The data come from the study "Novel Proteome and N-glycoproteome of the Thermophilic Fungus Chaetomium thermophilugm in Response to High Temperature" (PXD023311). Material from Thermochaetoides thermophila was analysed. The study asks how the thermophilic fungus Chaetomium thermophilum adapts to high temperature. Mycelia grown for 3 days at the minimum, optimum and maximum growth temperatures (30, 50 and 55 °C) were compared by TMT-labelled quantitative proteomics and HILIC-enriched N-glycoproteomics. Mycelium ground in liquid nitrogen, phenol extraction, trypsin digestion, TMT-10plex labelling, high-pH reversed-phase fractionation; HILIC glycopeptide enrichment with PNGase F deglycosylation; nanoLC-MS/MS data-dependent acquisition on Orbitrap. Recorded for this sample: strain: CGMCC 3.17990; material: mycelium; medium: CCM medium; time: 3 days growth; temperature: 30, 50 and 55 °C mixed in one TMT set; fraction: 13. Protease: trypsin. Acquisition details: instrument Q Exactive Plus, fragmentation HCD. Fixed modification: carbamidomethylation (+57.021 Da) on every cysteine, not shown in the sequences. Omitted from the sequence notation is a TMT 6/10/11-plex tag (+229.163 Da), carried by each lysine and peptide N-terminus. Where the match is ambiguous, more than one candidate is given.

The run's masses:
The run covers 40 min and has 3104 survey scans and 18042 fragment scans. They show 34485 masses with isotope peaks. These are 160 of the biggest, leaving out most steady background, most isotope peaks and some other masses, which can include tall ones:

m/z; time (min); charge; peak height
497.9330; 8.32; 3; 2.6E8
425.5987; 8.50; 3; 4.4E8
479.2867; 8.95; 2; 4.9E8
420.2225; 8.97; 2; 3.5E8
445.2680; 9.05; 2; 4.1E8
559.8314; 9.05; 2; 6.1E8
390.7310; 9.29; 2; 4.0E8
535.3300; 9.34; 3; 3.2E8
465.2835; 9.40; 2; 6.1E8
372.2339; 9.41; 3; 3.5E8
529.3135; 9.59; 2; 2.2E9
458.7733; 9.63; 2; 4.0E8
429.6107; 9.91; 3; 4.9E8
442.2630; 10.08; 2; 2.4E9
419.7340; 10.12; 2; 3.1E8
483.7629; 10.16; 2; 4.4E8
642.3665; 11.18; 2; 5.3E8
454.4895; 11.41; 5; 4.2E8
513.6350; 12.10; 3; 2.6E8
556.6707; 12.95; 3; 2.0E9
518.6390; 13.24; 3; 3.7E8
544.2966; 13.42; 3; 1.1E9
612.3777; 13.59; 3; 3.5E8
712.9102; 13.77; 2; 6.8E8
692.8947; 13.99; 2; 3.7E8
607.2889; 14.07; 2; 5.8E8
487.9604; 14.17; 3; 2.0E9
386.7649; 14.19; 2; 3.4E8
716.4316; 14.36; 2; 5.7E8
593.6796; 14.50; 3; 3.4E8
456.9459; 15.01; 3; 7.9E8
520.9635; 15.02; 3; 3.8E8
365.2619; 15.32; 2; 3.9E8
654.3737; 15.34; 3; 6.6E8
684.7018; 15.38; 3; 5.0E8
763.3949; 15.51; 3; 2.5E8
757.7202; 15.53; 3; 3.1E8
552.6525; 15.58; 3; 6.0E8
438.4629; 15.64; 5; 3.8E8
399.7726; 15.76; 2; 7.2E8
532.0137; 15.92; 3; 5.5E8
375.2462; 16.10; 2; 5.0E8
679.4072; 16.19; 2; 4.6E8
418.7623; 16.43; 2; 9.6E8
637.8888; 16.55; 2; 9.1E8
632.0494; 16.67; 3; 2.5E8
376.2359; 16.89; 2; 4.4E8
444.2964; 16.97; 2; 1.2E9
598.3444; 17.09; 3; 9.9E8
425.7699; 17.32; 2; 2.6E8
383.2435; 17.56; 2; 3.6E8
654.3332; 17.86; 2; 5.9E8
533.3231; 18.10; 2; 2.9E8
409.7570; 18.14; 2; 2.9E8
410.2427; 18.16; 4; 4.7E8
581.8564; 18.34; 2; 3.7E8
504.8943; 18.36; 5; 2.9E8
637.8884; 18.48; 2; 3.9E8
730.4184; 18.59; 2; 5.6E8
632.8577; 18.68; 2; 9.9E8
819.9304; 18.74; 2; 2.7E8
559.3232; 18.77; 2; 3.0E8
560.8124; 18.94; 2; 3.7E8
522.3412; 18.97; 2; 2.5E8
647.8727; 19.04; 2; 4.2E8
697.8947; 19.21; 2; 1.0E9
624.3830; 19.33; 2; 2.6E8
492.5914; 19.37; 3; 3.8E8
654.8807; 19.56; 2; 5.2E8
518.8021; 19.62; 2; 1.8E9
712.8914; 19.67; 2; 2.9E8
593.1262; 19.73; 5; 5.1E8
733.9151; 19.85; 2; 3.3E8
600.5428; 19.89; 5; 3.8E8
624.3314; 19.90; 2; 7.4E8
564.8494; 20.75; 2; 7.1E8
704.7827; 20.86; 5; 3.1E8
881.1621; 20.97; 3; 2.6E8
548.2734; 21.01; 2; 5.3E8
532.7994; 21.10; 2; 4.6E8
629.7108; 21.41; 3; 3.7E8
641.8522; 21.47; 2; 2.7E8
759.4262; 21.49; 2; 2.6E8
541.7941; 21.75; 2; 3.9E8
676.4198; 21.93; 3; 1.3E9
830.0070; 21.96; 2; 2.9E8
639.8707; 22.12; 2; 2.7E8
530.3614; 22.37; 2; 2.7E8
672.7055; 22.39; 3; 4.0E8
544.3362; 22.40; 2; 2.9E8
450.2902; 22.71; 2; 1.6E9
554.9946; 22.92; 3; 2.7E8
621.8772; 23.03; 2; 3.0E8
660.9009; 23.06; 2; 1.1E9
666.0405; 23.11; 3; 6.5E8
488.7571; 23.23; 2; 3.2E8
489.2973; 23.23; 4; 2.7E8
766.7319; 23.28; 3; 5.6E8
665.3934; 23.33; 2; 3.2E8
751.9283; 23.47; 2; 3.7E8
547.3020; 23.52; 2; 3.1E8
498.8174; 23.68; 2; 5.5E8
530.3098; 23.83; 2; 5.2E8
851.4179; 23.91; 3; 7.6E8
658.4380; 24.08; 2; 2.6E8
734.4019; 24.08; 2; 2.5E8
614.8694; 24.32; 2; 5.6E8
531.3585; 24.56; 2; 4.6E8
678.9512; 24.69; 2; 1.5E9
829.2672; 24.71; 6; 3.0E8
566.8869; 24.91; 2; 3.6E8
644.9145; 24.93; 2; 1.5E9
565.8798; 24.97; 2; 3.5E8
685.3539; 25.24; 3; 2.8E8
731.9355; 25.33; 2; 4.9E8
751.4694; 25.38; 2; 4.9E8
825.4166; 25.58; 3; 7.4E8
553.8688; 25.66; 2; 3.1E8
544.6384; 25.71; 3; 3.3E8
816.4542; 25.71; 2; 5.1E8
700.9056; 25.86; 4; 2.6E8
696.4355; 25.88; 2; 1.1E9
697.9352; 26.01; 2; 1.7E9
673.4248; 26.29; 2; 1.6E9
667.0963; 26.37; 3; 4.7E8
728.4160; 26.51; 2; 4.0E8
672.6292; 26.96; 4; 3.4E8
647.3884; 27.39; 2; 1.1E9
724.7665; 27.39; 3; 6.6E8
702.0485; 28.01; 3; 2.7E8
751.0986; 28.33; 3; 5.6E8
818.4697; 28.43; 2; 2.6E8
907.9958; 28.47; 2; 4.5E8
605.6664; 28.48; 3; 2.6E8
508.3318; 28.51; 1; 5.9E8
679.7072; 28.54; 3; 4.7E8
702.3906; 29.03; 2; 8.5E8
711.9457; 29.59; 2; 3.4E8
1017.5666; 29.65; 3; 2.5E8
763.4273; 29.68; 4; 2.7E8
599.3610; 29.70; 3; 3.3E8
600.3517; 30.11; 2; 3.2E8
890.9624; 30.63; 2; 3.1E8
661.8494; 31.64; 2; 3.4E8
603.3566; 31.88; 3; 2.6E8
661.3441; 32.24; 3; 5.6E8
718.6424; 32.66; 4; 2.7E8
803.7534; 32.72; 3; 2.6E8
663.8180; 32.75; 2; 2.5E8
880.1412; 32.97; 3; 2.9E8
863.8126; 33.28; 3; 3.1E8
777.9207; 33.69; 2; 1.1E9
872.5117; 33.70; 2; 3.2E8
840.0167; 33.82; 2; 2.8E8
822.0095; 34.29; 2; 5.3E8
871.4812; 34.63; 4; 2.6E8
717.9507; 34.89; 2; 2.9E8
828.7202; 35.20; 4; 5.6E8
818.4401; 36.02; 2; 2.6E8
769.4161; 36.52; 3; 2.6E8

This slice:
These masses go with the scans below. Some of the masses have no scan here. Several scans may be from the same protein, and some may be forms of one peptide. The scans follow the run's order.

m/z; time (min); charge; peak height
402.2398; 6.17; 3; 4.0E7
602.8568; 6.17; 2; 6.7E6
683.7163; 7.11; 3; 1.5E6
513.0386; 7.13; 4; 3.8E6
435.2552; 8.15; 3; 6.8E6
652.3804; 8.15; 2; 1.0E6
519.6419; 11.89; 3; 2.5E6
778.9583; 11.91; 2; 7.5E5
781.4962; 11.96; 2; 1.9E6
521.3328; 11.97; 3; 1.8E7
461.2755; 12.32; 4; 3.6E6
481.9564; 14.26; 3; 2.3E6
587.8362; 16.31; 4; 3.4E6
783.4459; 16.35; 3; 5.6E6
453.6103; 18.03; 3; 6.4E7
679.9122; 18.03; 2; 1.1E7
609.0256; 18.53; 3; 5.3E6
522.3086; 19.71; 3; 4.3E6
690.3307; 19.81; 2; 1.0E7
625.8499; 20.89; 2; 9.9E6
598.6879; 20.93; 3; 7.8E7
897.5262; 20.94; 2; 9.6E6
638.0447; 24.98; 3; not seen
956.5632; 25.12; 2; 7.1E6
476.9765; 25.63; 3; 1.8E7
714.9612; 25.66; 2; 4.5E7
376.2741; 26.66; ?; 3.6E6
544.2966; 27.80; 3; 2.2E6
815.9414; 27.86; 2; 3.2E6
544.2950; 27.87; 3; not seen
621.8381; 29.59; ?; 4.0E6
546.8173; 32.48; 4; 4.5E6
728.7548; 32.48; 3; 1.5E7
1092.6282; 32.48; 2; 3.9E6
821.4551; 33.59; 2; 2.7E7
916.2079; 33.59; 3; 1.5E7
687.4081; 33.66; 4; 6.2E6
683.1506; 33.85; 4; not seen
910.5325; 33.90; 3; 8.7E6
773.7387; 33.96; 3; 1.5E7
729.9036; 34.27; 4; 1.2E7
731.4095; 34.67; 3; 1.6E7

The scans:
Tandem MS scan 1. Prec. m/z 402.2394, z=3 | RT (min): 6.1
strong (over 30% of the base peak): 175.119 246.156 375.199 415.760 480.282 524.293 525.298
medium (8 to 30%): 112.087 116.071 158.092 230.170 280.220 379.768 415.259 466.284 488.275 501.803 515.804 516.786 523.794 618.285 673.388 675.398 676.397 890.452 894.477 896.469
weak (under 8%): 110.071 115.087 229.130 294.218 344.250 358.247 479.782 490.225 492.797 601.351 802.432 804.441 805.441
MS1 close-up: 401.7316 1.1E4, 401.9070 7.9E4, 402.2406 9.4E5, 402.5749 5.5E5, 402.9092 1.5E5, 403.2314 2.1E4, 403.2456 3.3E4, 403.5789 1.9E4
Leading candidate: KGADEAR
Est. probability: 99%
Alternatives: n/a
Interpreted peaks: y1+ +R at 175.119 | y2+ +A at 246.156 | y3+ +E at 375.199 | y4+ +D at 490.225 | y6+ +GA at 618.285 | b1++ +K at 294.218 | b3++ +GA at 358.247 | b4++ +D at 415.760 | b5++ +E at 480.282 | b6++ +A at 515.804 | y1-NH3+ at 158.092 | y2-NH3+ at 229.130 | immonium R-NH3 at 112.087 | cleaved tag at 230.170

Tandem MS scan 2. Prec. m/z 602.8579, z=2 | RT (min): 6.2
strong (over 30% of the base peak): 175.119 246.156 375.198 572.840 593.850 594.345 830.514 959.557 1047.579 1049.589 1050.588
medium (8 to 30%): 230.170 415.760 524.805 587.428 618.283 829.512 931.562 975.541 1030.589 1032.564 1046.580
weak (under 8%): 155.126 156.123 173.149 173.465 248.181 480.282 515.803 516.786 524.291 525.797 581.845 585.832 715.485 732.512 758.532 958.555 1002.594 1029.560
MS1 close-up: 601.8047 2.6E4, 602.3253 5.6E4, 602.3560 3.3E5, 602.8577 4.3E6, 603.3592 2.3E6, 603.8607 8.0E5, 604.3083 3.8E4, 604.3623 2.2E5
The same neutral mass as scan 1, at another charge and at about the same time. Shared peaks include that scan's b4++, b5++, b6++, y1+, y2+, y3+ and y6+.
Leading candidate: KGADEAR
Est. probability: 98%
Alternatives: n/a
Interpreted peaks: y1+ +R at 175.119 | y2+ +A at 246.156 | y3+ +E at 375.198 | y6+ +GAD at 618.283 | b1+ +K at 587.428 | b3+ +GA at 715.485 | b4+ +D at 830.514 | b4++ at 415.760 | b5+ +E at 959.557 | b5++ at 480.282 | b6+ +A at 1030.589 | b6++ at 515.803 | a5+ at 931.562 | a6+ at 1002.594 | precursor-H2O++ at 593.850 | precursor-NH3++ at 594.345 | cleaved tag at 230.170

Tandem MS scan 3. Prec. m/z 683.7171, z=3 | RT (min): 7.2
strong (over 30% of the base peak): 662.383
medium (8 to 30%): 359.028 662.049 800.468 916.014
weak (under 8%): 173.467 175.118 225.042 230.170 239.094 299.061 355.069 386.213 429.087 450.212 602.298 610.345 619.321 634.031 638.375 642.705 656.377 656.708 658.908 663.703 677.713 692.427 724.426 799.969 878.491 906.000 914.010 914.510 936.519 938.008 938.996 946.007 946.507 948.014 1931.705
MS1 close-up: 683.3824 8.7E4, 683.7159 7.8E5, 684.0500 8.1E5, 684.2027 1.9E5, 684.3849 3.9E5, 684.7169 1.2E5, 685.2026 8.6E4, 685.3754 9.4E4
Leading candidate: EQDKKPADQM[+15.9949]R
Est. probability: 90%
Alternatives: n/a
Interpreted peaks: y1+ +R at 175.118 | y3+ +QM[+15.9949] at 450.212 | y8++ at 724.426 | b3+ +EQD at 602.298 | b5++ +KK at 658.908 | b8++ +PAD at 800.468 | b10++ +QM[+15.9949] at 938.008 | y3-CH4SO+ at 386.213 | y8-CH4SO++ at 692.427 | precursor-CH4SO+++ at 662.383 | precursor-H2O+++ at 677.713 | cleaved tag at 230.170

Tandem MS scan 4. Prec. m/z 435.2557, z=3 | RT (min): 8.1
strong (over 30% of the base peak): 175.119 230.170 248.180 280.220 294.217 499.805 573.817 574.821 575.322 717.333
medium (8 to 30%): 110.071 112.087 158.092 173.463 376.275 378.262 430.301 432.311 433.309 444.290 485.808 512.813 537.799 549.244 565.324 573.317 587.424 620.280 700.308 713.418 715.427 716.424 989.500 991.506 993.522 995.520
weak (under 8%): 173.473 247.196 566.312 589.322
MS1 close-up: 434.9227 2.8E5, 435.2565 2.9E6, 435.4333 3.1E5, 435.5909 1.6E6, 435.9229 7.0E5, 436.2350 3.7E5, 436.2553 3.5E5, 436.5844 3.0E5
Leading candidate: KPADQMR
Est. probability: 99%
Alternatives: n/a
Interpreted peaks: y1+ +R at 175.119 | y4+ +DQM at 549.244 | y5+ +A at 620.280 | y6+ +P at 717.333 | b1+ +K at 587.424 | b1++ at 294.217 | b3++ +PA at 378.262 | b5++ +DQ at 499.805 | b6++ +M at 565.324 | y1-NH3+ at 158.092 | y6-NH3+ at 700.308 | immonium R-NH3 at 112.087 | cleaved tag at 230.170

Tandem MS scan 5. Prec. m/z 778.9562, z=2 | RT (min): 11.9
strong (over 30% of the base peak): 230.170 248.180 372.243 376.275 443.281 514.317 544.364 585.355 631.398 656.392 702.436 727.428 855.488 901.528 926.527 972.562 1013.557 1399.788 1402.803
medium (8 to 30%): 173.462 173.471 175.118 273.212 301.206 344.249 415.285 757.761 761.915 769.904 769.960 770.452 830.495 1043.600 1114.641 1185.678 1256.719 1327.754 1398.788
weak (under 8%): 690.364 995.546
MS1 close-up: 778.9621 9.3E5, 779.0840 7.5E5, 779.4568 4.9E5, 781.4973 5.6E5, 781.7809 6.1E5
Leading candidate: AAAAAAAQASPAK
Est. probability: 90%
Alternatives: n/a
Interpreted peaks: y1+ +K at 376.275 | y3+ +PA at 544.364 | y4+ +S at 631.398 | y5+ +A at 702.436 | y6+ +Q at 830.495 | y7+ +A at 901.528 | y8+ +A at 972.562 | y9+ +A at 1043.600 | y10+ +A at 1114.641 | y11+ +A at 1185.678 | y12+ +A at 1256.719 | b1+ +A at 301.206 | b2+ +A at 372.243 | b3+ +A at 443.281 | b4+ +A at 514.317 | b5+ +A at 585.355 | b6+ +A at 656.392 | b7+ +A at 727.428 | b8+ +Q at 855.488 | b9+ +A at 926.527 | b10+ +S at 1013.557 | b10-H2O+ at 995.546 | a1+ at 273.212 | a2+ at 344.249 | a3+ at 415.285 | precursor-H2O++ at 769.960 | precursor-NH3++ at 770.452 | cleaved tag at 230.170

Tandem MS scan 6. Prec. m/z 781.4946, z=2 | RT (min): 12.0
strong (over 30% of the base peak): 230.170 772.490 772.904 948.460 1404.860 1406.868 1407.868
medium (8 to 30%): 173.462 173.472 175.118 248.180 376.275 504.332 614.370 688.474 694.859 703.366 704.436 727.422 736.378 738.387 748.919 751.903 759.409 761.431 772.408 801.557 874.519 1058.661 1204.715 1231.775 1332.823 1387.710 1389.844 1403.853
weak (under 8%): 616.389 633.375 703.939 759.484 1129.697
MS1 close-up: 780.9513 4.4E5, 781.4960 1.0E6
Leading candidate: TKLQEAGK
Est. probability: 99%
Alternatives: n/a
Interpreted peaks: y1+ +K at 376.275 | y3+ +AG at 504.332 | y4+ +E at 633.375 | y5+ +Q at 761.431 | y6+ +L at 874.519 | y7+ +K at 1231.775 | y7++ at 616.389 | b2+ +TK at 688.474 | b3+ +L at 801.557 | b5+ +QE at 1058.661 | b6+ +A at 1129.697 | precursor-H2O++ at 772.490 | cleaved tag at 230.170

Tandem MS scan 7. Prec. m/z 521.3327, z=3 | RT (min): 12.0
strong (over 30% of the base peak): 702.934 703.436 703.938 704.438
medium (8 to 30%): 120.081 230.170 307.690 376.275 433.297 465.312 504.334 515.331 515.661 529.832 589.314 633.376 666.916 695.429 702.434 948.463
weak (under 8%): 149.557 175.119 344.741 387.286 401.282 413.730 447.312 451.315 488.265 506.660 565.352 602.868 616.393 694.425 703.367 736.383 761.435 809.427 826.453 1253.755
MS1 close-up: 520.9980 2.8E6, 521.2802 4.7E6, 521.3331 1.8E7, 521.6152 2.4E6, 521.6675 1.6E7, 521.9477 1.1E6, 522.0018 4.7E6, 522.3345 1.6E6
Same neutral mass as scan 6, at another charge and at about the same time. The peaks in common include scan 6's y1+, y3+, y4+, y5+ and y7++.
Leading candidate: TKLQEAGK
Est. probability: 99%
Alternatives: n/a
Interpreted peaks: y1+ +K at 376.275 | y2+ +G at 433.297 | y3+ +A at 504.334 | y4+ +E at 633.376 | y5+ +Q at 761.435 | y7++ +KL at 616.393 | b2++ +TK at 344.741 | b3++ +L at 401.282 | b4++ +Q at 465.312 | b5++ +E at 529.832 | b6++ +A at 565.352 | precursor-H2O+++ at 515.331 | precursor-NH3+++ at 515.661 | cleaved tag at 230.170

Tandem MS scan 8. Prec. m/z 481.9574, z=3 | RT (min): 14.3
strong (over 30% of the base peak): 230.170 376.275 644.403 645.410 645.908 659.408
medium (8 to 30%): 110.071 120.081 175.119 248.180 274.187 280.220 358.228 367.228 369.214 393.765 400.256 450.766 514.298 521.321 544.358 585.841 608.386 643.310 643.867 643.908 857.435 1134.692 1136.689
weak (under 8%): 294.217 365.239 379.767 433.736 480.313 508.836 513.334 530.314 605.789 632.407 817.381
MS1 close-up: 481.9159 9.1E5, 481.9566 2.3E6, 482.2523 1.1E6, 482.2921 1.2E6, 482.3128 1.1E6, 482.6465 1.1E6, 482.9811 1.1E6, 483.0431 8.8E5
Leading candidate: KPDLEEVR
Est. probability: 75%
Alternatives: n/a
Interpreted peaks: y1+ +R at 175.119 | y2+ +V at 274.187 | y7+ at 857.435 | b1++ +K at 294.217 | b3++ +PD at 400.256 | b5++ +LE at 521.321 | b6++ +E at 585.841 | cleaved tag at 230.170

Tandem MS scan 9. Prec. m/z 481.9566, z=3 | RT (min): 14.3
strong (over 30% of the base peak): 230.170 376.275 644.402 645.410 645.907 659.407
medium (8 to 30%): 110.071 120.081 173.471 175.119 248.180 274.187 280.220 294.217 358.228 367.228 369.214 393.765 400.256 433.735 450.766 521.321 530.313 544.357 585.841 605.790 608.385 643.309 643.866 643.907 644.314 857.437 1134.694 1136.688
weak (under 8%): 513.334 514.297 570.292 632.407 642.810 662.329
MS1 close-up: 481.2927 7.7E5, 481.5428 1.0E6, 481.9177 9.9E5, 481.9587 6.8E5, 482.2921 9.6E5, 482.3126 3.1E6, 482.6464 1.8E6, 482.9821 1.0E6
Leading candidate: KPDLEEVR
Est. probability: 80%
Alternatives: n/a
Interpreted peaks: y1+ +R at 175.119 | y2+ +V at 274.187 | y7+ at 857.437 | b1++ +K at 294.217 | b3++ +PD at 400.256 | b5++ +LE at 521.321 | b6++ +E at 585.841 | cleaved tag at 230.170

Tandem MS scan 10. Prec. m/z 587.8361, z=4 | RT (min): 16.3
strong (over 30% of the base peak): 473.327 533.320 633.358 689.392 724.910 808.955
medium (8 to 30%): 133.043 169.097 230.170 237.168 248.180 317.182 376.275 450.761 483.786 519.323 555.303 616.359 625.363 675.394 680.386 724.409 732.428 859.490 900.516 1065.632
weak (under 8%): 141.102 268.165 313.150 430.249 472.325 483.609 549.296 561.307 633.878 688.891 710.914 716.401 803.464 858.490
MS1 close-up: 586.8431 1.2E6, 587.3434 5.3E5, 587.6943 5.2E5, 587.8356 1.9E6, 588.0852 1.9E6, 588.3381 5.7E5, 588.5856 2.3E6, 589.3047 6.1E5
Leading candidate: EKYSVPSQAPAVCPK
Est. probability: 98%
Alternatives: n/a
Interpreted peaks: y1+ +K at 376.275 | y2+ +P at 473.327 | y2++ at 237.168 | y3+ +C at 633.358 | y3++ at 317.182 | y4+ +V at 732.428 | y5+ +A at 803.464 | y6+ +P at 900.516 | y6++ at 450.761 | b4++ at 483.786 | b5+ +V at 1065.632 | b5++ at 533.320 | b7++ +PS at 625.363 | b8++ +Q at 689.392 | b9++ +A at 724.910 | b11++ +PA at 808.955 | b12++ +V at 858.490 | b7-H2O++ at 616.359 | b8-H2O++ at 680.386 | b9-NH3++ at 716.401 | int(AP-CO) at 141.102 | int(AP) at 169.097 | int(PAV) at 268.165 | int(PSQ) at 313.150 | immonium C(cam) at 133.043 | cleaved tag at 230.170

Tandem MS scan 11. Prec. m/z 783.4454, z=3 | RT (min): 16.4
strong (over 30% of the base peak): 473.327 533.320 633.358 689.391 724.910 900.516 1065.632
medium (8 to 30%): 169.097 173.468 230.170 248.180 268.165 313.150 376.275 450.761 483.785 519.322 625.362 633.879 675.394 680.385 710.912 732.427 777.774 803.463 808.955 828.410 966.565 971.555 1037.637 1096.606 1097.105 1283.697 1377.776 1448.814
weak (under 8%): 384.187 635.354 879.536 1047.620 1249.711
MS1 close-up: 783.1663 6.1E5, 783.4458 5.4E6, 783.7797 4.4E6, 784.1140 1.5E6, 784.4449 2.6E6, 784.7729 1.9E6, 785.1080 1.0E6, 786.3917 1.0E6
The same neutral mass as scan 10, in a different charge state and at about the same time. Shared peaks include scan 10's b11++, y1+, y2+, y3+, y4+, y5+, y6+ and y6++.
Leading candidate: EKYSVPSQAPAVCPK
Est. probability: 99%
Alternatives: n/a
Interpreted peaks: y1+ +K at 376.275 | y2+ +P at 473.327 | y3+ +C at 633.358 | y4+ +V at 732.427 | y5+ +A at 803.463 | y6+ +P at 900.516 | y6++ at 450.761 | y7+ +A at 971.555 | y10+ +PSQ at 1283.697 | b3+ +EKY at 879.536 | b4+ +S at 966.565 | b4++ at 483.785 | b5+ +V at 1065.632 | b5++ at 533.320 | b7+ +PS at 1249.711 | b7++ at 625.362 | b8+ +Q at 1377.776 | b8++ at 689.391 | b9+ +A at 1448.814 | b9++ at 724.910 | b11++ +PA at 808.955 | b5-H2O+ at 1047.620 | b8-H2O++ at 680.385 | a5+ at 1037.637 | precursor-NH3+++ at 777.774 | int(AP) at 169.097 | int(PAV) at 268.165 | int(PSQ) at 313.150 | int(PSQA) at 384.187 | cleaved tag at 230.170

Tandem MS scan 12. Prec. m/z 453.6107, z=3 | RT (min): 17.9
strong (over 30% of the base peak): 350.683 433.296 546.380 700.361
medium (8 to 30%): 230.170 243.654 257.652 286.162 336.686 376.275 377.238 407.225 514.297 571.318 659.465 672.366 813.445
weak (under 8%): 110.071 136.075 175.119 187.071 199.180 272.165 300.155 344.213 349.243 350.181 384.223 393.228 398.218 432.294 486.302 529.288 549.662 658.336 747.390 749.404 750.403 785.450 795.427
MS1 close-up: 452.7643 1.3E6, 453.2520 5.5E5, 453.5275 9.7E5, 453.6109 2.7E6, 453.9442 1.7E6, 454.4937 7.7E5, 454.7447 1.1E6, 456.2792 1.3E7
Leading candidate: FHGELIGK
Est. probability: 99%
Alternatives: n/a
Interpreted peaks: y1+ +K at 376.275 | y2+ +G at 433.296 | y3+ +I at 546.380 | y4+ +L at 659.465 | b1+ +F at 377.238 | b2+ +H at 514.297 | b2++ at 257.652 | b3+ +G at 571.318 | b3++ at 286.162 | b4+ +E at 700.361 | b4++ at 350.683 | b5+ +L at 813.445 | b5++ at 407.225 | b5-H2O+ at 795.427 | b5-H2O++ at 398.218 | a1+ at 349.243 | a2+ at 486.302 | a4+ at 672.366 | a5+ at 785.450 | int(GE) at 187.071 | int(GEL) at 300.155 | immonium H at 110.071 | cleaved tag at 230.170

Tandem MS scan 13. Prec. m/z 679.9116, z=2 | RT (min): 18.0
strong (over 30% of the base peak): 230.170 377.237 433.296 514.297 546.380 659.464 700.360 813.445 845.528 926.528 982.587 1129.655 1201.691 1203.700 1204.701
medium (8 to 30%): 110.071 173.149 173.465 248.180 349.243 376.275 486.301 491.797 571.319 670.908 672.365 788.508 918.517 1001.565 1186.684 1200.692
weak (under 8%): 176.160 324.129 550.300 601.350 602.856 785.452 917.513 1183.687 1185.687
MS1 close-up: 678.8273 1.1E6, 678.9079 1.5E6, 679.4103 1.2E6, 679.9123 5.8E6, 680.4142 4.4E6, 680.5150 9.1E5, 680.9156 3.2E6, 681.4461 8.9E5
Same neutral mass as scan 12, at another charge and at about the same time. Shared peaks include that scan's b2+, b3+, b4+, b5+, y1+, y2+, y3+ and y4+.
Leading candidate: FHGELIGK
Est. probability: 99%
Alternatives: n/a
Interpreted peaks: y1+ +K at 376.275 | y2+ +G at 433.296 | y3+ +I at 546.380 | y4+ +L at 659.464 | y5+ +E at 788.508 | y6+ +G at 845.528 | y7+ +H at 982.587 | y7++ at 491.797 | b1+ +F at 377.237 | b2+ +H at 514.297 | b3+ +G at 571.319 | b4+ +E at 700.360 | b5+ +L at 813.445 | b6+ +I at 926.528 | a1+ at 349.243 | a2+ at 486.301 | a4+ at 672.365 | a5+ at 785.452 | precursor-H2O++ at 670.908 | int(HGE) at 324.129 | immonium H at 110.071 | cleaved tag at 230.170

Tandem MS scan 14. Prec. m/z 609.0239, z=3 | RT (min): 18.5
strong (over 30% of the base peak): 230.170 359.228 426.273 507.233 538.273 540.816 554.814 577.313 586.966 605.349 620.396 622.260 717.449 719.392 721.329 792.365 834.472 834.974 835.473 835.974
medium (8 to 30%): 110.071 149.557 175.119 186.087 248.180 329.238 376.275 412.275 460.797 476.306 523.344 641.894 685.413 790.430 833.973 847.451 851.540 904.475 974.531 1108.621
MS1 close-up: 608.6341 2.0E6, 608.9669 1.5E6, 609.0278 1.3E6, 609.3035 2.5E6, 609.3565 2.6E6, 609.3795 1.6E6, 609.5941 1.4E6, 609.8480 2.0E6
Leading candidate: TKYPCPPFK
Est. probability: 99%
Alternatives: n/a
Interpreted peaks: y1+ +K at 376.275 | y2+ +F at 523.344 | y3+ +P at 620.396 | y4+ +P at 717.449 | y4++ at 359.228 | y6+ +PC at 974.531 | b3+ +TKY at 851.540 | b3++ at 426.273 | b5+ +PC at 1108.621 | b5++ at 554.814 | cleaved tag at 230.170

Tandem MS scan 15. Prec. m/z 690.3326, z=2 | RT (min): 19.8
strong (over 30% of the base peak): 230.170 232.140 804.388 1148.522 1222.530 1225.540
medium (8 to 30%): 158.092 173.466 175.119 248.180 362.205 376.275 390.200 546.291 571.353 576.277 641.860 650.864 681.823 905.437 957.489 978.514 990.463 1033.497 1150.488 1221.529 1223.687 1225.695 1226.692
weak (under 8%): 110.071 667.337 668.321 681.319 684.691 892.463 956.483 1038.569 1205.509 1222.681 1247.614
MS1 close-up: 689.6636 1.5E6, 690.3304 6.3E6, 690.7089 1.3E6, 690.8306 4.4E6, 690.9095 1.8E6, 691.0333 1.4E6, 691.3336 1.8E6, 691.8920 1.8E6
Leading candidate: CWDLTQDGR
Est. probability: 99%
Alternatives: n/a
Interpreted peaks: y1+ +R at 175.119 | y2+ +G at 232.140 | y8+ at 990.463 | b1+ +C at 390.200 | b2+ +W at 576.277 | b4+ +DL at 804.388 | b5+ +T at 905.437 | b6+ +Q at 1033.497 | b7+ +D at 1148.522 | y1-NH3+ at 158.092 | a1+ at 362.205 | precursor-H2O++ at 681.319 | precursor-NH3++ at 681.823 | cleaved tag at 230.170

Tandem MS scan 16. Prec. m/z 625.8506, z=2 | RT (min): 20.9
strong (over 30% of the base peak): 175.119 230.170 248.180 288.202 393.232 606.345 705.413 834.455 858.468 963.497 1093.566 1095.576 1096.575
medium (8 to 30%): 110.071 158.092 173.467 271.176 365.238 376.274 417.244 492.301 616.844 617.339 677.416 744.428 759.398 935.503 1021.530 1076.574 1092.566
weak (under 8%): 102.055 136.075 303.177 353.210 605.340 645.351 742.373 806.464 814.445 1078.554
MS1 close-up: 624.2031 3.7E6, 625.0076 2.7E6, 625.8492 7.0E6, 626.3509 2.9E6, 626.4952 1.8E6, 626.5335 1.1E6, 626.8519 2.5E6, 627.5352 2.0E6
Leading candidate: YVNVEELR
Est. probability: 99%
Alternatives: n/a
Interpreted peaks: y1+ +R at 175.119 | y2+ +L at 288.202 | y3+ +E at 417.244 | y5+ +VE at 645.351 | y6+ +N at 759.398 | y7+ +V at 858.468 | b1+ +Y at 393.232 | b2+ +V at 492.301 | b3+ +N at 606.345 | b4+ +V at 705.413 | b5+ +E at 834.455 | b6+ +E at 963.497 | b7+ +L at 1076.574 | y1-NH3+ at 158.092 | y2-NH3+ at 271.176 | y6-NH3+ at 742.373 | a1+ at 365.238 | a4+ at 677.416 | a5+ at 806.464 | a6+ at 935.503 | precursor-H2O++ at 616.844 | precursor-NH3++ at 617.339 | immonium E at 102.055 | immonium Y at 136.075 | cleaved tag at 230.170

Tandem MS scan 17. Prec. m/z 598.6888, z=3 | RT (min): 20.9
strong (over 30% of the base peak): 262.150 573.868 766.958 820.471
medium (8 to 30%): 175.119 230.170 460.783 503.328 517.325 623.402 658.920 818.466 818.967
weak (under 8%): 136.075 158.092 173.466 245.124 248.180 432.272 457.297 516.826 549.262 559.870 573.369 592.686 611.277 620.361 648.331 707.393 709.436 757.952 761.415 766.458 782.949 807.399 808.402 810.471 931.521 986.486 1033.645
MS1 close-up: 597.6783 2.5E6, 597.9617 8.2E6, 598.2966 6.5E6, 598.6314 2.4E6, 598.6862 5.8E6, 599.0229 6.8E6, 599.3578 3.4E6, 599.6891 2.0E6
Leading candidate: FKEGIIVATDSR
Est. probability: 99%
Alternatives: n/a
Interpreted peaks: y1+ +R at 175.119 | y2+ +S at 262.150 | y5+ +ATD at 549.262 | y6+ +V at 648.331 | y7+ +I at 761.415 | y9+ +GI at 931.521 | b3++ +FKE at 432.272 | b4++ +G at 460.783 | b5+ +I at 1033.645 | b5++ at 517.325 | b6++ +I at 573.868 | b7++ +V at 623.402 | b8++ +A at 658.920 | b10++ +TD at 766.958 | b11++ +S at 810.471 | y1-NH3+ at 158.092 | y2-NH3+ at 245.124 | b10-H2O++ at 757.952 | precursor-H2O+++ at 592.686 | cleaved tag at 230.170
Probably mixed in: GAVYSYDPVGSYER (3+, m/z 597.96): b3+ at 457.297 | y5+ at 611.277 | b4+ at 620.361 | b5+ at 707.393 | y7+ at 807.399

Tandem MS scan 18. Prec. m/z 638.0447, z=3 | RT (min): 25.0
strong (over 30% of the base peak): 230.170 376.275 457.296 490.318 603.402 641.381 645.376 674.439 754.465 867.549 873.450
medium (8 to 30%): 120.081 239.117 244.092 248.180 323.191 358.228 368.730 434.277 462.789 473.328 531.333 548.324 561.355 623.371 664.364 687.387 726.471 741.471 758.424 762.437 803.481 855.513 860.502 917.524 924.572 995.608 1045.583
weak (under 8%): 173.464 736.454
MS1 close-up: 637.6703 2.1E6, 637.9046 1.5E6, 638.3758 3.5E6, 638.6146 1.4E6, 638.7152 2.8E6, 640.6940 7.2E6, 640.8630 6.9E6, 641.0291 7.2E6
Leading candidate: QVPSLIGAGGEALNK
Est. probability: 99%
Alternatives: n/a
Interpreted peaks: y1+ +K at 376.275 | y2+ +N at 490.318 | y3+ +L at 603.402 | y4+ +A at 674.439 | y5+ +E at 803.481 | y6+ +G at 860.502 | y7+ +G at 917.524 | y9+ +GA at 1045.583 | b1+ +Q at 358.228 | b2+ +V at 457.296 | b4+ +PS at 641.381 | b5+ +L at 754.465 | b6+ +I at 867.549 | b7+ +G at 924.572 | b8+ +A at 995.608 | b4-H2O+ at 623.371 | b5-H2O+ at 736.454 | a5+ at 726.471 | int(GGE) at 244.092 | cleaved tag at 230.170

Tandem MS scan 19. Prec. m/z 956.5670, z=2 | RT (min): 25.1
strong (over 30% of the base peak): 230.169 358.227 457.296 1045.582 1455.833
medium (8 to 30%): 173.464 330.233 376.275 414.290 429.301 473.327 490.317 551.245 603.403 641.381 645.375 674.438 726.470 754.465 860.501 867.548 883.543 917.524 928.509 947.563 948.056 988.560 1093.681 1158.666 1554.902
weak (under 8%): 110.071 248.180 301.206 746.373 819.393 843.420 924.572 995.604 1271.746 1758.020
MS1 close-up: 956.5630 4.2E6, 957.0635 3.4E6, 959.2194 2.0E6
The same neutral mass as scan 18, in a different charge state and at about the same time. Shared peaks include that scan's b8+, y1+, y2+, y3+, y4+, y6+, y7+ and y9+.
Leading candidate: QVPSLIGAGGEALNK
Est. probability: 99%
Alternatives: n/a
Interpreted peaks: y1+ +K at 376.275 | y2+ +N at 490.317 | y3+ +L at 603.403 | y4+ +A at 674.438 | y6+ +GE at 860.501 | y7+ +G at 917.524 | y8+ +A at 988.560 | y9+ +G at 1045.582 | y10+ +I at 1158.666 | y11+ +L at 1271.746 | y13+ +PS at 1455.833 | y14+ +V at 1554.902 | b1+ +Q at 358.227 | b2+ +V at 457.296 | b4+ +PS at 641.381 | b5+ +L at 754.465 | b6+ +I at 867.548 | b7+ +G at 924.572 | b8+ +A at 995.604 | a1+ at 330.233 | a2+ at 429.301 | a5+ at 726.470 | precursor-H2O++ at 947.563 | precursor-NH3++ at 948.056 | cleaved tag at 230.169

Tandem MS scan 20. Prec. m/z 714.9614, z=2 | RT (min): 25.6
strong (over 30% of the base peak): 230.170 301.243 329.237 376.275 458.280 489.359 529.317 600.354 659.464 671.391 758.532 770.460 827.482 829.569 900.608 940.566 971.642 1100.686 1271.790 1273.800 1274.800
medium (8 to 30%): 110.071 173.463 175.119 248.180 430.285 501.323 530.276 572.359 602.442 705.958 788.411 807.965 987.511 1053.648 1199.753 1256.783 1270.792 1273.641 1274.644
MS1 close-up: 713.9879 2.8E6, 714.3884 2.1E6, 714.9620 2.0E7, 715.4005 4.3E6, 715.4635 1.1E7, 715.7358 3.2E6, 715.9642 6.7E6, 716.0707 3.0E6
Leading candidate: VEAAAVGILK
Est. probability: 99%
Alternatives: n/a
Interpreted peaks: y1+ +K at 376.275 | y2+ +L at 489.359 | y3+ +I at 602.442 | y4+ +G at 659.464 | y5+ +V at 758.532 | y6+ +A at 829.569 | y7+ +A at 900.608 | y8+ +A at 971.642 | y9+ +E at 1100.686 | b1+ +V at 329.237 | b2+ +E at 458.280 | b3+ +A at 529.317 | b4+ +A at 600.354 | b5+ +A at 671.391 | b6+ +V at 770.460 | b7+ +G at 827.482 | b8+ +I at 940.566 | b9+ +L at 1053.648 | a1+ at 301.243 | a2+ at 430.285 | a3+ at 501.323 | a4+ at 572.359 | precursor-H2O++ at 705.958 | cleaved tag at 230.170

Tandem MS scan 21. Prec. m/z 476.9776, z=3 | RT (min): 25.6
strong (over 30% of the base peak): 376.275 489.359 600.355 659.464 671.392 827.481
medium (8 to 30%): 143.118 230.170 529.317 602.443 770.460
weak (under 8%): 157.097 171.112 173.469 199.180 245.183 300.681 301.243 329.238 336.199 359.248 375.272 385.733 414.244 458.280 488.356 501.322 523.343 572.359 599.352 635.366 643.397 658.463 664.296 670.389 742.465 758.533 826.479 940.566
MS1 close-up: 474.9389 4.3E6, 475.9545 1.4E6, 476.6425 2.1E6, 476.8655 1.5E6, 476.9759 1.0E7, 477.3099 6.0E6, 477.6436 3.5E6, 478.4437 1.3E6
Same neutral mass as scan 20, at another charge and at about the same time. Recurring here: that scan's b6+, b7+, b8+, y1+, y2+, y3+, y4+ and y5+.
Leading candidate: VEAAAVGILK
Est. probability: 99%
Alternatives: n/a
Interpreted peaks: y1+ +K at 376.275 | y2+ +L at 489.359 | y2++ at 245.183 | y3+ +I at 602.443 | y4+ +G at 659.464 | y5+ +V at 758.533 | b1+ +V at 329.238 | b2+ +E at 458.280 | b3+ +A at 529.317 | b4+ +A at 600.355 | b5+ +A at 671.392 | b6+ +V at 770.460 | b7+ +G at 827.481 | b8+ +I at 940.566 | y1-NH3+ at 359.248 | a1+ at 301.243 | a3+ at 501.322 | a4+ at 572.359 | a5+ at 643.397 | a6+ at 742.465 | int(AV-CO) at 143.118 | int(VG) at 157.097 | int(AV) at 171.112 | cleaved tag at 230.170

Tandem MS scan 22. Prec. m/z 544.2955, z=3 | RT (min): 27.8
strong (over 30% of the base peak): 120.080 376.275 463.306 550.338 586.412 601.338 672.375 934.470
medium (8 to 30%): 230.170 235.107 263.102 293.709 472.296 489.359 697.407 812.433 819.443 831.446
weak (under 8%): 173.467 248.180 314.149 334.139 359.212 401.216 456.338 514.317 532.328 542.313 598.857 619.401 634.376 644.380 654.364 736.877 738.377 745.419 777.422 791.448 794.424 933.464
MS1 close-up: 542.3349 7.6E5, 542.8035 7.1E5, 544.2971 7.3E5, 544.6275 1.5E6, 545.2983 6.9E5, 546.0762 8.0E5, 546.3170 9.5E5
Leading candidate: ELEAFDFSSK
Est. probability: 99%
Alternatives: n/a
Interpreted peaks: y1+ +K at 376.275 | y2+ +S at 463.306 | y3+ +S at 550.338 | y4+ +F at 697.407 | y5+ +D at 812.433 | b1+ +E at 359.212 | b2+ +L at 472.296 | b3+ +E at 601.338 | b4+ +A at 672.375 | b5+ +F at 819.443 | b6+ +D at 934.470 | y3-H2O+ at 532.328 | y5-H2O+ at 794.424 | b4-H2O+ at 654.364 | a4+ at 644.380 | a5+ at 791.448 | int(FS) at 235.107 | int(FD) at 263.102 | int(AFD) at 334.139 | immonium F at 120.080 | cleaved tag at 230.170

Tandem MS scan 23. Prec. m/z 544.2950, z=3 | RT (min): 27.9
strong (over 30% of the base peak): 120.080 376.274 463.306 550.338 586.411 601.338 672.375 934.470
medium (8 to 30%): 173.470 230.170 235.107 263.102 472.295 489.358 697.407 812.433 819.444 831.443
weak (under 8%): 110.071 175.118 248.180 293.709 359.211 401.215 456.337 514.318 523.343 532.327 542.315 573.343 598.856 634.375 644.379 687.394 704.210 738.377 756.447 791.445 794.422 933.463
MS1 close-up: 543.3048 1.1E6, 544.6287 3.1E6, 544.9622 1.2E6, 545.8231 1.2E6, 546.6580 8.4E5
Same precursor as scan 22 and at about the same time. Shared peaks include scan 22's b4+, b5+, b6+, y1+, y2+, y3+, y4+ and y5+.
Leading candidate: ELEAFDFSSK
Est. probability: 99%
Alternatives: n/a
Interpreted peaks: y1+ +K at 376.274 | y2+ +S at 463.306 | y3+ +S at 550.338 | y4+ +F at 697.407 | y5+ +D at 812.433 | b1+ +E at 359.211 | b2+ +L at 472.295 | b3+ +E at 601.338 | b4+ +A at 672.375 | b5+ +F at 819.444 | b6+ +D at 934.470 | y3-H2O+ at 532.327 | y5-H2O+ at 794.422 | a3+ at 573.343 | a4+ at 644.379 | a5+ at 791.445 | int(FS) at 235.107 | int(FD) at 263.102 | immonium F at 120.080 | cleaved tag at 230.170

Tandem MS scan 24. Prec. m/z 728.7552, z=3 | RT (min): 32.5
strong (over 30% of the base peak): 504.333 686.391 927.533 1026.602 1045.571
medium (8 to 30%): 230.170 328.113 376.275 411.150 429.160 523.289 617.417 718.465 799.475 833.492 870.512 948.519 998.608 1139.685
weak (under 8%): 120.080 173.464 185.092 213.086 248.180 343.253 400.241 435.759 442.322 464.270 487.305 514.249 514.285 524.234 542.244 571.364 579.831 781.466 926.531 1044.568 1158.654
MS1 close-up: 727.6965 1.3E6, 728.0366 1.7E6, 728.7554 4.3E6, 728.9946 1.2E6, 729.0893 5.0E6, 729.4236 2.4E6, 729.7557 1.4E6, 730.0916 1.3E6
Leading candidate: IVEDIAGVIPDDTIQK
Est. probability: 99%
Alternatives: n/a
Interpreted peaks: y1+ +K at 376.275 | y2+ +Q at 504.333 | y3+ +I at 617.417 | y4+ +T at 718.465 | y5+ +D at 833.492 | y6+ +D at 948.519 | y7+ +P at 1045.571 | y7++ at 523.289 | y8+ +I at 1158.654 | y8++ at 579.831 | b1+ +I at 343.253 | b2+ +V at 442.322 | b3+ +E at 571.364 | b4+ +D at 686.391 | b5+ +I at 799.475 | b6+ +A at 870.512 | b7+ +G at 927.533 | b8+ +V at 1026.602 | b9+ +I at 1139.685 | y2-NH3+ at 487.305 | y7-H2O++ at 514.285 | b5-H2O+ at 781.466 | a8+ at 998.608 | int(PD-CO) at 185.092 | int(PD) at 213.086 | int(PDD) at 328.113 | int(PDDT) at 429.160 | int(PDDTI) at 542.244 | cleaved tag at 230.170

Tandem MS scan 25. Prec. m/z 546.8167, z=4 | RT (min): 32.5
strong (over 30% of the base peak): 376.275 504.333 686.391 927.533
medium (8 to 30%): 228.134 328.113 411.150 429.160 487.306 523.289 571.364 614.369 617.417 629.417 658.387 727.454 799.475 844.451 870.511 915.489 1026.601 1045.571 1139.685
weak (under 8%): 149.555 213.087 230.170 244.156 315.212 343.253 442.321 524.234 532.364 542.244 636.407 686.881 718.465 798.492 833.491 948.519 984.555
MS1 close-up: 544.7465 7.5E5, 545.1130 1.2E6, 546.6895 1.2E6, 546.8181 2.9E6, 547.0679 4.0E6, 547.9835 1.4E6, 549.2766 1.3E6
Same neutral mass as scan 24, in a different charge state and at about the same time. The peaks in common include scan 24's y1+, y2+, y3+, y4+, y5+, y6+, y7+ and y7++.
Leading candidate: IVEDIAGVIPDDTIQK
Est. probability: 99%
Alternatives: n/a
Interpreted peaks: y1+ +K at 376.275 | y2+ +Q at 504.333 | y3+ +I at 617.417 | y4+ +T at 718.465 | y5+ +D at 833.491 | y6+ +D at 948.519 | y7+ +P at 1045.571 | y7++ at 523.289 | b1+ +I at 343.253 | b2+ +V at 442.321 | b3+ +E at 571.364 | b4+ +D at 686.391 | b5+ +I at 799.475 | b6+ +A at 870.511 | b7+ +G at 927.533 | b8+ +V at 1026.601 | b9+ +I at 1139.685 | y2-NH3+ at 487.306 | y2-NH3++ at 244.156 | int(PD) at 213.087 | int(AGV) at 228.134 | int(PDD) at 328.113 | int(PDDT) at 429.160 | int(PDDTI) at 542.244 | cleaved tag at 230.170

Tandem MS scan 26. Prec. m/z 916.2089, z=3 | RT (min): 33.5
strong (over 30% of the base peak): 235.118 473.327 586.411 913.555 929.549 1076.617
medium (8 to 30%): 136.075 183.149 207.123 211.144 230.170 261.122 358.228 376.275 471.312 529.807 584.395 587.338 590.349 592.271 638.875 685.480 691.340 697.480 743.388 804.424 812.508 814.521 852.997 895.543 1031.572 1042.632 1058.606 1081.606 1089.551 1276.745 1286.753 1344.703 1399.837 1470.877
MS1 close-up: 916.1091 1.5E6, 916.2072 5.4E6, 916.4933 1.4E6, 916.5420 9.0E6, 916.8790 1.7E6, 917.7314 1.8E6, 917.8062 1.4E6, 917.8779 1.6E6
Leading candidate: QLILDTYPLLAPHIDEVLPK
Est. probability: 99%
Alternatives: n/a
Interpreted peaks: y1+ +K at 376.275 | y2+ +P at 473.327 | y3+ +L at 586.411 | y4+ +V at 685.480 | y5+ +E at 814.521 | y6+ +D at 929.549 | y7+ +I at 1042.632 | y8++ +H at 590.349 | y9+ +P at 1276.745 | y9++ at 638.875 | b1+ +Q at 358.228 | b2+ +L at 471.312 | b3+ +I at 584.395 | b4+ +L at 697.480 | b5+ +D at 812.508 | b6+ +T at 913.555 | b7+ +Y at 1076.617 | b9+ +PL at 1286.753 | b10+ +L at 1399.837 | b11+ +A at 1470.877 | b13++ +PH at 852.997 | b16++ +IDE at 1031.572 | b6-H2O+ at 895.543 | b7-H2O+ at 1058.606 | int(PL-CO) at 183.149 | int(PH-CO) at 207.123 | int(PL) at 211.144 | int(PH) at 235.118 | int(YP) at 261.122 | int(PHIDE) at 592.271 | int(PHIDEV) at 691.340 | immonium Y at 136.075 | cleaved tag at 230.170

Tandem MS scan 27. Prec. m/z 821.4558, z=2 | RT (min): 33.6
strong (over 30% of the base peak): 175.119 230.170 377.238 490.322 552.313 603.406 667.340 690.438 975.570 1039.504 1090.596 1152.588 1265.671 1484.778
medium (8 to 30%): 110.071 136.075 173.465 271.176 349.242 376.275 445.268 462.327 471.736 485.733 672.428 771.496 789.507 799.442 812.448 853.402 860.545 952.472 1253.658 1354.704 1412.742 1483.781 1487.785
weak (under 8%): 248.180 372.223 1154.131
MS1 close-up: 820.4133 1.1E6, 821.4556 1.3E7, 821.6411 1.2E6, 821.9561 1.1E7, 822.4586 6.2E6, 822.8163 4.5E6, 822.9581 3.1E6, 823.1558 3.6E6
Leading candidate: FLLSVADDYTLR
Est. probability: 99%
Alternatives: n/a
Interpreted peaks: y1+ +R at 175.119 | y4+ +YTL at 552.313 | y5+ +D at 667.340 | y7+ +AD at 853.402 | y8+ +V at 952.472 | y9+ +S at 1039.504 | y10+ +L at 1152.588 | y11+ +L at 1265.671 | b1+ +F at 377.238 | b2+ +L at 490.322 | b3+ +L at 603.406 | b4+ +S at 690.438 | b5+ +V at 789.507 | b6+ +A at 860.545 | b7+ +D at 975.570 | b8+ +D at 1090.596 | b9+ +Y at 1253.658 | b10+ +T at 1354.704 | y2-NH3+ at 271.176 | y3-NH3+ at 372.223 | b4-H2O+ at 672.428 | b5-H2O+ at 771.496 | a1+ at 349.242 | a2+ at 462.327 | precursor-H2O++ at 812.448 | immonium Y at 136.075 | cleaved tag at 230.170

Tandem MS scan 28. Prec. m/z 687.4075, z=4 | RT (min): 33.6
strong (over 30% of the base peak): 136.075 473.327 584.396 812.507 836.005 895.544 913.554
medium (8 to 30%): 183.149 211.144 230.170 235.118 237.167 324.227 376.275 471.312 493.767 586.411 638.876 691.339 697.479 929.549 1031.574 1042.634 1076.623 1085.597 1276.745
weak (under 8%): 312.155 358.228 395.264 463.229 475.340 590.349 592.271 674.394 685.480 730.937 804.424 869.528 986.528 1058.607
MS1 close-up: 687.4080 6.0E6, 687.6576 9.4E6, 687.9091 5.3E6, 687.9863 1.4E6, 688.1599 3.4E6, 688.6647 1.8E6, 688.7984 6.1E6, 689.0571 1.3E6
The same neutral mass as scan 26, in a different charge state and at about the same time. Shared peaks include scan 26's y2+, y3+, y4+, y6+, y7+, y8++, y9+ and y9++.
Leading candidate: QLILDTYPLLAPHIDEVLPK
Est. probability: 99%
Alternatives: n/a
Interpreted peaks: y1+ +K at 376.275 | y2+ +P at 473.327 | y2++ at 237.167 | y3+ +L at 586.411 | y4+ +V at 685.480 | y6+ +DE at 929.549 | y7+ +I at 1042.634 | y8++ +H at 590.349 | y9+ +P at 1276.745 | y9++ at 638.876 | y10++ +A at 674.394 | y11++ +L at 730.937 | y13++ +PL at 836.005 | b1+ +Q at 358.228 | b2+ +L at 471.312 | b3+ +I at 584.396 | b4+ +L at 697.479 | b5+ +D at 812.507 | b6+ +T at 913.554 | b7+ +Y at 1076.623 | b16++ at 1031.574 | b6-H2O+ at 895.544 | b7-H2O+ at 1058.607 | int(PL-CO) at 183.149 | int(PL) at 211.144 | int(PH) at 235.118 | int(PLL) at 324.227 | int(PLLA) at 395.264 | int(PHID) at 463.229 | int(PHIDE) at 592.271 | int(PHIDEV) at 691.339 | immonium Y at 136.075 | cleaved tag at 230.170

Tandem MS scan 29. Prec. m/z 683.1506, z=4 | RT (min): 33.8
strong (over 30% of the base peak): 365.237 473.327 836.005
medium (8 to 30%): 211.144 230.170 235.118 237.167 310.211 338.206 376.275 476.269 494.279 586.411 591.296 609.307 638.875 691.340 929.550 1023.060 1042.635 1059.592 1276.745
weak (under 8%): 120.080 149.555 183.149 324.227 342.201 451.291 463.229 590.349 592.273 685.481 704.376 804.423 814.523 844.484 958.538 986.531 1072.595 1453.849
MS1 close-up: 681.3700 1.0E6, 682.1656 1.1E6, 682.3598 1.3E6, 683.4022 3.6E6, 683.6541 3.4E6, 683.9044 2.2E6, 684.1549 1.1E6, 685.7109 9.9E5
Relative to scan 28, the neutral mass is about 17.03 Da lighter. Recurring here: scan 28's y3+, y4+, y6+, y7+, y8++, y9+, y9++ and y13++. Moved by the same mass, divided by the ion's charge: that scan's b7+ to 1059.592, b16++ to 1023.060.
Leading candidate: Q[-17.0265]LILDTYPLLAPHIDEVLPK
Est. probability: 65%
Alternatives: n/a
Interpreted peaks: y1+ +K at 376.275 | y2+ +P at 473.327 | y2++ at 237.167 | y3+ +L at 586.411 | y4+ +V at 685.481 | y5+ +E at 814.523 | y6+ +D at 929.550 | y7+ +I at 1042.635 | y8++ +H at 590.349 | y9+ +P at 1276.745 | y9++ at 638.875 | y13++ at 836.005 | b7+ at 1059.592 | b11+ at 1453.849 | b13++ +PH at 844.484 | b15++ +ID at 958.538 | b16++ +E at 1023.060 | b17++ +V at 1072.595 | int(PL-CO) at 183.149 | int(PL) at 211.144 | int(PH) at 235.118 | int(VLP) at 310.211 | int(PLL) at 324.227 | int(ILD) at 342.201 | int(PHID) at 463.229 | int(PHIDE) at 592.273 | int(PHIDEV) at 691.340 | cleaved tag at 230.170

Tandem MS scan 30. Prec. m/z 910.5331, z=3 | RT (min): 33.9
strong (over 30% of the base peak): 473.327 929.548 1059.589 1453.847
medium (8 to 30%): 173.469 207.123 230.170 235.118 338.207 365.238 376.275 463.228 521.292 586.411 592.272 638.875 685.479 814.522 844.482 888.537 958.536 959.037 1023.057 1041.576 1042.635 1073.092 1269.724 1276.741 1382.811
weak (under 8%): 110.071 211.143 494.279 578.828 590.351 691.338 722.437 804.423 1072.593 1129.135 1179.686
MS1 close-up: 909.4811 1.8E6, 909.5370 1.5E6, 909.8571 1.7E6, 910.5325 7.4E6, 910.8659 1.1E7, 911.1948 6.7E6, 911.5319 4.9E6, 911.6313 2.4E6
Against scan 28, the neutral mass is about 17.02 Da lighter. Shared peaks include scan 28's y2+, y3+, y4+, y6+, y7+, y8++, y9+ and y9++. Moved by the same mass, divided by the ion's charge: scan 28's b7+ to 1059.589, b16++ to 1023.057.
Leading candidate: Q[-17.0265]LILDTYPLLAPHIDEVLPK
Est. probability: 65%
Alternatives: n/a
Interpreted peaks: y1+ +K at 376.275 | y2+ +P at 473.327 | y3+ +L at 586.411 | y4+ +V at 685.479 | y5+ +E at 814.522 | y6+ +D at 929.548 | y7+ +I at 1042.635 | y8+ +H at 1179.686 | y8++ at 590.351 | y9+ +P at 1276.741 | y9++ at 638.875 | b7+ at 1059.589 | b9+ +PL at 1269.724 | b10+ +L at 1382.811 | b11+ +A at 1453.847 | b13++ +PH at 844.482 | b15++ +ID at 958.536 | b16++ +E at 1023.057 | b17++ +V at 1072.593 | b18++ +L at 1129.135 | b7-H2O+ at 1041.576 | int(PH-CO) at 207.123 | int(PL) at 211.143 | int(PH) at 235.118 | int(PHID) at 463.228 | int(PHIDE) at 592.272 | int(PHIDEV) at 691.338 | immonium H at 110.071 | cleaved tag at 230.170 | b15++ isotope at 959.037 | b17++ isotope at 1073.092

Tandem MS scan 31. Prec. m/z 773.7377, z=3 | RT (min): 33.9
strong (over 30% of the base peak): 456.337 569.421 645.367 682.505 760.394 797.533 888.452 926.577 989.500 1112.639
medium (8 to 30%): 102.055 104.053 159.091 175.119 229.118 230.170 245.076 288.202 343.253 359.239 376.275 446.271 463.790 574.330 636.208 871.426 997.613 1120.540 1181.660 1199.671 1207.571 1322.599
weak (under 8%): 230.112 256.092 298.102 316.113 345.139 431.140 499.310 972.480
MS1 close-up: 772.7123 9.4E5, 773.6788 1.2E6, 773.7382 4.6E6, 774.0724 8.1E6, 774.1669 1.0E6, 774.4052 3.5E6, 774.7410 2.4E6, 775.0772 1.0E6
Leading candidate: LIILDEADSMTQDAQSALR
Est. probability: 99%
Alternatives: n/a
Interpreted peaks: y1+ +R at 175.119 | y2+ +L at 288.202 | y3+ +A at 359.239 | y4+ +S at 446.271 | y5+ +Q at 574.330 | y6+ +A at 645.367 | y7+ +D at 760.394 | y8+ +Q at 888.452 | y9+ +T at 989.500 | y10+ +M at 1120.540 | y11+ +S at 1207.571 | y12+ +D at 1322.599 | b1+ +L at 343.253 | b2+ +I at 456.337 | b3+ +I at 569.421 | b4+ +L at 682.505 | b5+ +D at 797.533 | b6+ +E at 926.577 | b7+ +A at 997.613 | b8+ +D at 1112.639 | b9+ +S at 1199.671 | y8-NH3+ at 871.426 | y9-NH3+ at 972.480 | b9-H2O+ at 1181.660 | int(LD) at 229.118 | int(TQ) at 230.112 | int(DE) at 245.076 | int(DEA-H2O) at 298.102 | int(DEA) at 316.113 | int(TQD) at 345.139 | int(DEAD) at 431.140 | immonium E at 102.055 | immonium M at 104.053 | cleaved tag at 230.170

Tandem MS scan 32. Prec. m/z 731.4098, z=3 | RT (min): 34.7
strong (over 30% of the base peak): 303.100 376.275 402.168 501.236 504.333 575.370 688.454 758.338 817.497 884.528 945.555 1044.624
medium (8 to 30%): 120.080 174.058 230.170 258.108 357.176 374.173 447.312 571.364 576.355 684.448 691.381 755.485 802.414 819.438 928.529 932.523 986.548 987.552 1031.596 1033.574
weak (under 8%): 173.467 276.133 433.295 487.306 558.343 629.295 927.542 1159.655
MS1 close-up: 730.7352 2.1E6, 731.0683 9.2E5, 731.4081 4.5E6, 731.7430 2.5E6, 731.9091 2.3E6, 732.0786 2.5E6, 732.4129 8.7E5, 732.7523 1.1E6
Leading candidate: DLLLAEFQTLQDEAK
Est. probability: 99%
Alternatives: n/a
Interpreted peaks: y1+ +K at 376.275 | y2+ +A at 447.312 | y3+ +E at 576.355 | y4+ +D at 691.381 | y5+ +Q at 819.438 | y6+ +L at 932.523 | y7+ +T at 1033.574 | b3+ +DLL at 571.364 | b4+ +L at 684.448 | b5+ +A at 755.485 | b6+ +E at 884.528 | b7+ +F at 1031.596 | b8+ +Q at 1159.655 | y3-H2O+ at 558.343 | y5-NH3+ at 802.414 | int(LQD) at 357.176 | immonium F at 120.080 | cleaved tag at 230.170

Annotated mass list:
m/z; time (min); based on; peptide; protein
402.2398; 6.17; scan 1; KGADEAR; Putative SCP160 protein (G0S906)
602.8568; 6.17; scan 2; KGADEAR; Putative SCP160 protein (G0S906)
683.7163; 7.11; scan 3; EQDKKPADQM[+15.9949]R; Putative SCP160 protein (G0S906)
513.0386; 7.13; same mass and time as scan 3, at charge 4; EQDKKPADQM[+15.9949]R; Putative SCP160 protein (G0S906)
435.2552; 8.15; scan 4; KPADQMR; Putative SCP160 protein (G0S906)
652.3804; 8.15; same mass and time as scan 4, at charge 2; KPADQMR; Putative SCP160 protein (G0S906)
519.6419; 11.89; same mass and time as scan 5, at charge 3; AAAAAAAQASPAK; Uncharacterized protein (G0RYP3)
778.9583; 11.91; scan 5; AAAAAAAQASPAK; Uncharacterized protein (G0RYP3)
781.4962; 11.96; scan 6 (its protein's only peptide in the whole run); TKLQEAGK; Translationally-controlled tumor protein homolog (G0SHH3) (rests on one peptide)
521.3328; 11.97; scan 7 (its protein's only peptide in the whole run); TKLQEAGK; Translationally-controlled tumor protein homolog (G0SHH3) (rests on one peptide)
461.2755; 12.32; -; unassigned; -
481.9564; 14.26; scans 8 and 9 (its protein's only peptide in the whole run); KPDLEEVR (uncertain); Long-chain fatty-acid-CoA ligase-like protein (G0SAT0), if the peptide is right (rests on one peptide)
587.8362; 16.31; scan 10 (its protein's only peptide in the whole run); EKYSVPSQAPAVCPK; Uncharacterized protein (G0S669) (rests on one peptide)
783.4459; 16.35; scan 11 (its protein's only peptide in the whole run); EKYSVPSQAPAVCPK; Uncharacterized protein (G0S669) (rests on one peptide)
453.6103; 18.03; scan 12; FHGELIGK; Putative SCP160 protein (G0S906)
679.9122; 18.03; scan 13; FHGELIGK; Putative SCP160 protein (G0S906)
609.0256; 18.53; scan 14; TKYPCPPFK; Replication factor C subunit 2 (G0S0C1)
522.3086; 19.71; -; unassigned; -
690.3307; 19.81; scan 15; CWDLTQDGR; PAC1
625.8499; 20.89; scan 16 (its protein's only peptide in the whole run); YVNVEELR; COQ3 (rests on one peptide)
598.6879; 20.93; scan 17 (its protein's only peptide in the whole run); FKEGIIVATDSR; Proteasome subunit beta (G0SEU9) (rests on one peptide)
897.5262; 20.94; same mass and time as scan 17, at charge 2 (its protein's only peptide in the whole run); FKEGIIVATDSR; Proteasome subunit beta (G0SEU9) (rests on one peptide)
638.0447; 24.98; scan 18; QVPSLIGAGGEALNK; Putative SCP160 protein (G0S906)
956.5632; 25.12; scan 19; QVPSLIGAGGEALNK; Putative SCP160 protein (G0S906)
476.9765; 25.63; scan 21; VEAAAVGILK; Translation machinery-associated protein 20 (G0S4J5)
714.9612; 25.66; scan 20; VEAAAVGILK; Translation machinery-associated protein 20 (G0S4J5)
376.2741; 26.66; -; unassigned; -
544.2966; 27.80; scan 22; ELEAFDFSSK; Uncharacterized protein (G0RYP3)
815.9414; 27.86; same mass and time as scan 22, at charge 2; ELEAFDFSSK; Uncharacterized protein (G0RYP3)
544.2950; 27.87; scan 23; ELEAFDFSSK; Uncharacterized protein (G0RYP3)
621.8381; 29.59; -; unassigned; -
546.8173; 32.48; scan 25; IVEDIAGVIPDDTIQK; Replication factor C subunit 2 (G0S0C1)
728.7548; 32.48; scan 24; IVEDIAGVIPDDTIQK; Replication factor C subunit 2 (G0S0C1)
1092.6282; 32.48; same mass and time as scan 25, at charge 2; IVEDIAGVIPDDTIQK; Replication factor C subunit 2 (G0S0C1)
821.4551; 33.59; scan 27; FLLSVADDYTLR; PAC1
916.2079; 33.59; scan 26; QLILDTYPLLAPHIDEVLPK; Translation machinery-associated protein 20 (G0S4J5)
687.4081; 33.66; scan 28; QLILDTYPLLAPHIDEVLPK; Translation machinery-associated protein 20 (G0S4J5)
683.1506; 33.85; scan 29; Q[-17.0265]LILDTYPLLAPHIDEVLPK (uncertain); Translation machinery-associated protein 20 (G0S4J5), if the peptide is right
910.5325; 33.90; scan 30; Q[-17.0265]LILDTYPLLAPHIDEVLPK (uncertain); Translation machinery-associated protein 20 (G0S4J5), if the peptide is right
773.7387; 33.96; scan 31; LIILDEADSMTQDAQSALR; Replication factor C subunit 2 (G0S0C1)
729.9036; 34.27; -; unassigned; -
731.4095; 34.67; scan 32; DLLLAEFQTLQDEAK; Uncharacterized protein (G0RYP3)

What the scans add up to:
- Scans 1, 2, 3, 4, 12, 13, 18 and 19: 5 peptides of Putative SCP160 protein (CTHT_0044100, G0S906, Chaetomium thermophilum). These scans cover residues 649-659, 778-785, 840-846 and 871-885 of its 1279 residues.
- Scans 5, 22, 23 and 32: 3 peptides of Uncharacterized protein (CTHT_0007400, G0RYP3, Chaetomium thermophilum). These scans cover residues 350-362, 1091-1100 and 1139-1153 of its 2563 residues.
- Scans 14, 24, 25 and 31: 3 peptides of Replication factor C subunit 2 (CTHT_0009490, G0S0C1, Chaetomium thermophilum). These scans cover residues 136-163 and 278-293 of its 384 residues.
- Scans 15 and 27: 2 peptides of Nuclear distribution protein PAC1 (PAC1, G0S3A8, Chaetomium thermophilum). These scans cover residues 369-389 of its 462 residues.
- Scans 20, 21, 26 and 28: 2 peptides of Translation machinery-associated protein 20 (CTHT_0031220, G0S4J5, Chaetomium thermophilum). These scans cover residues 24-43 and 187-196 of its 227 residues. Scans 29 and 30 may belong here too.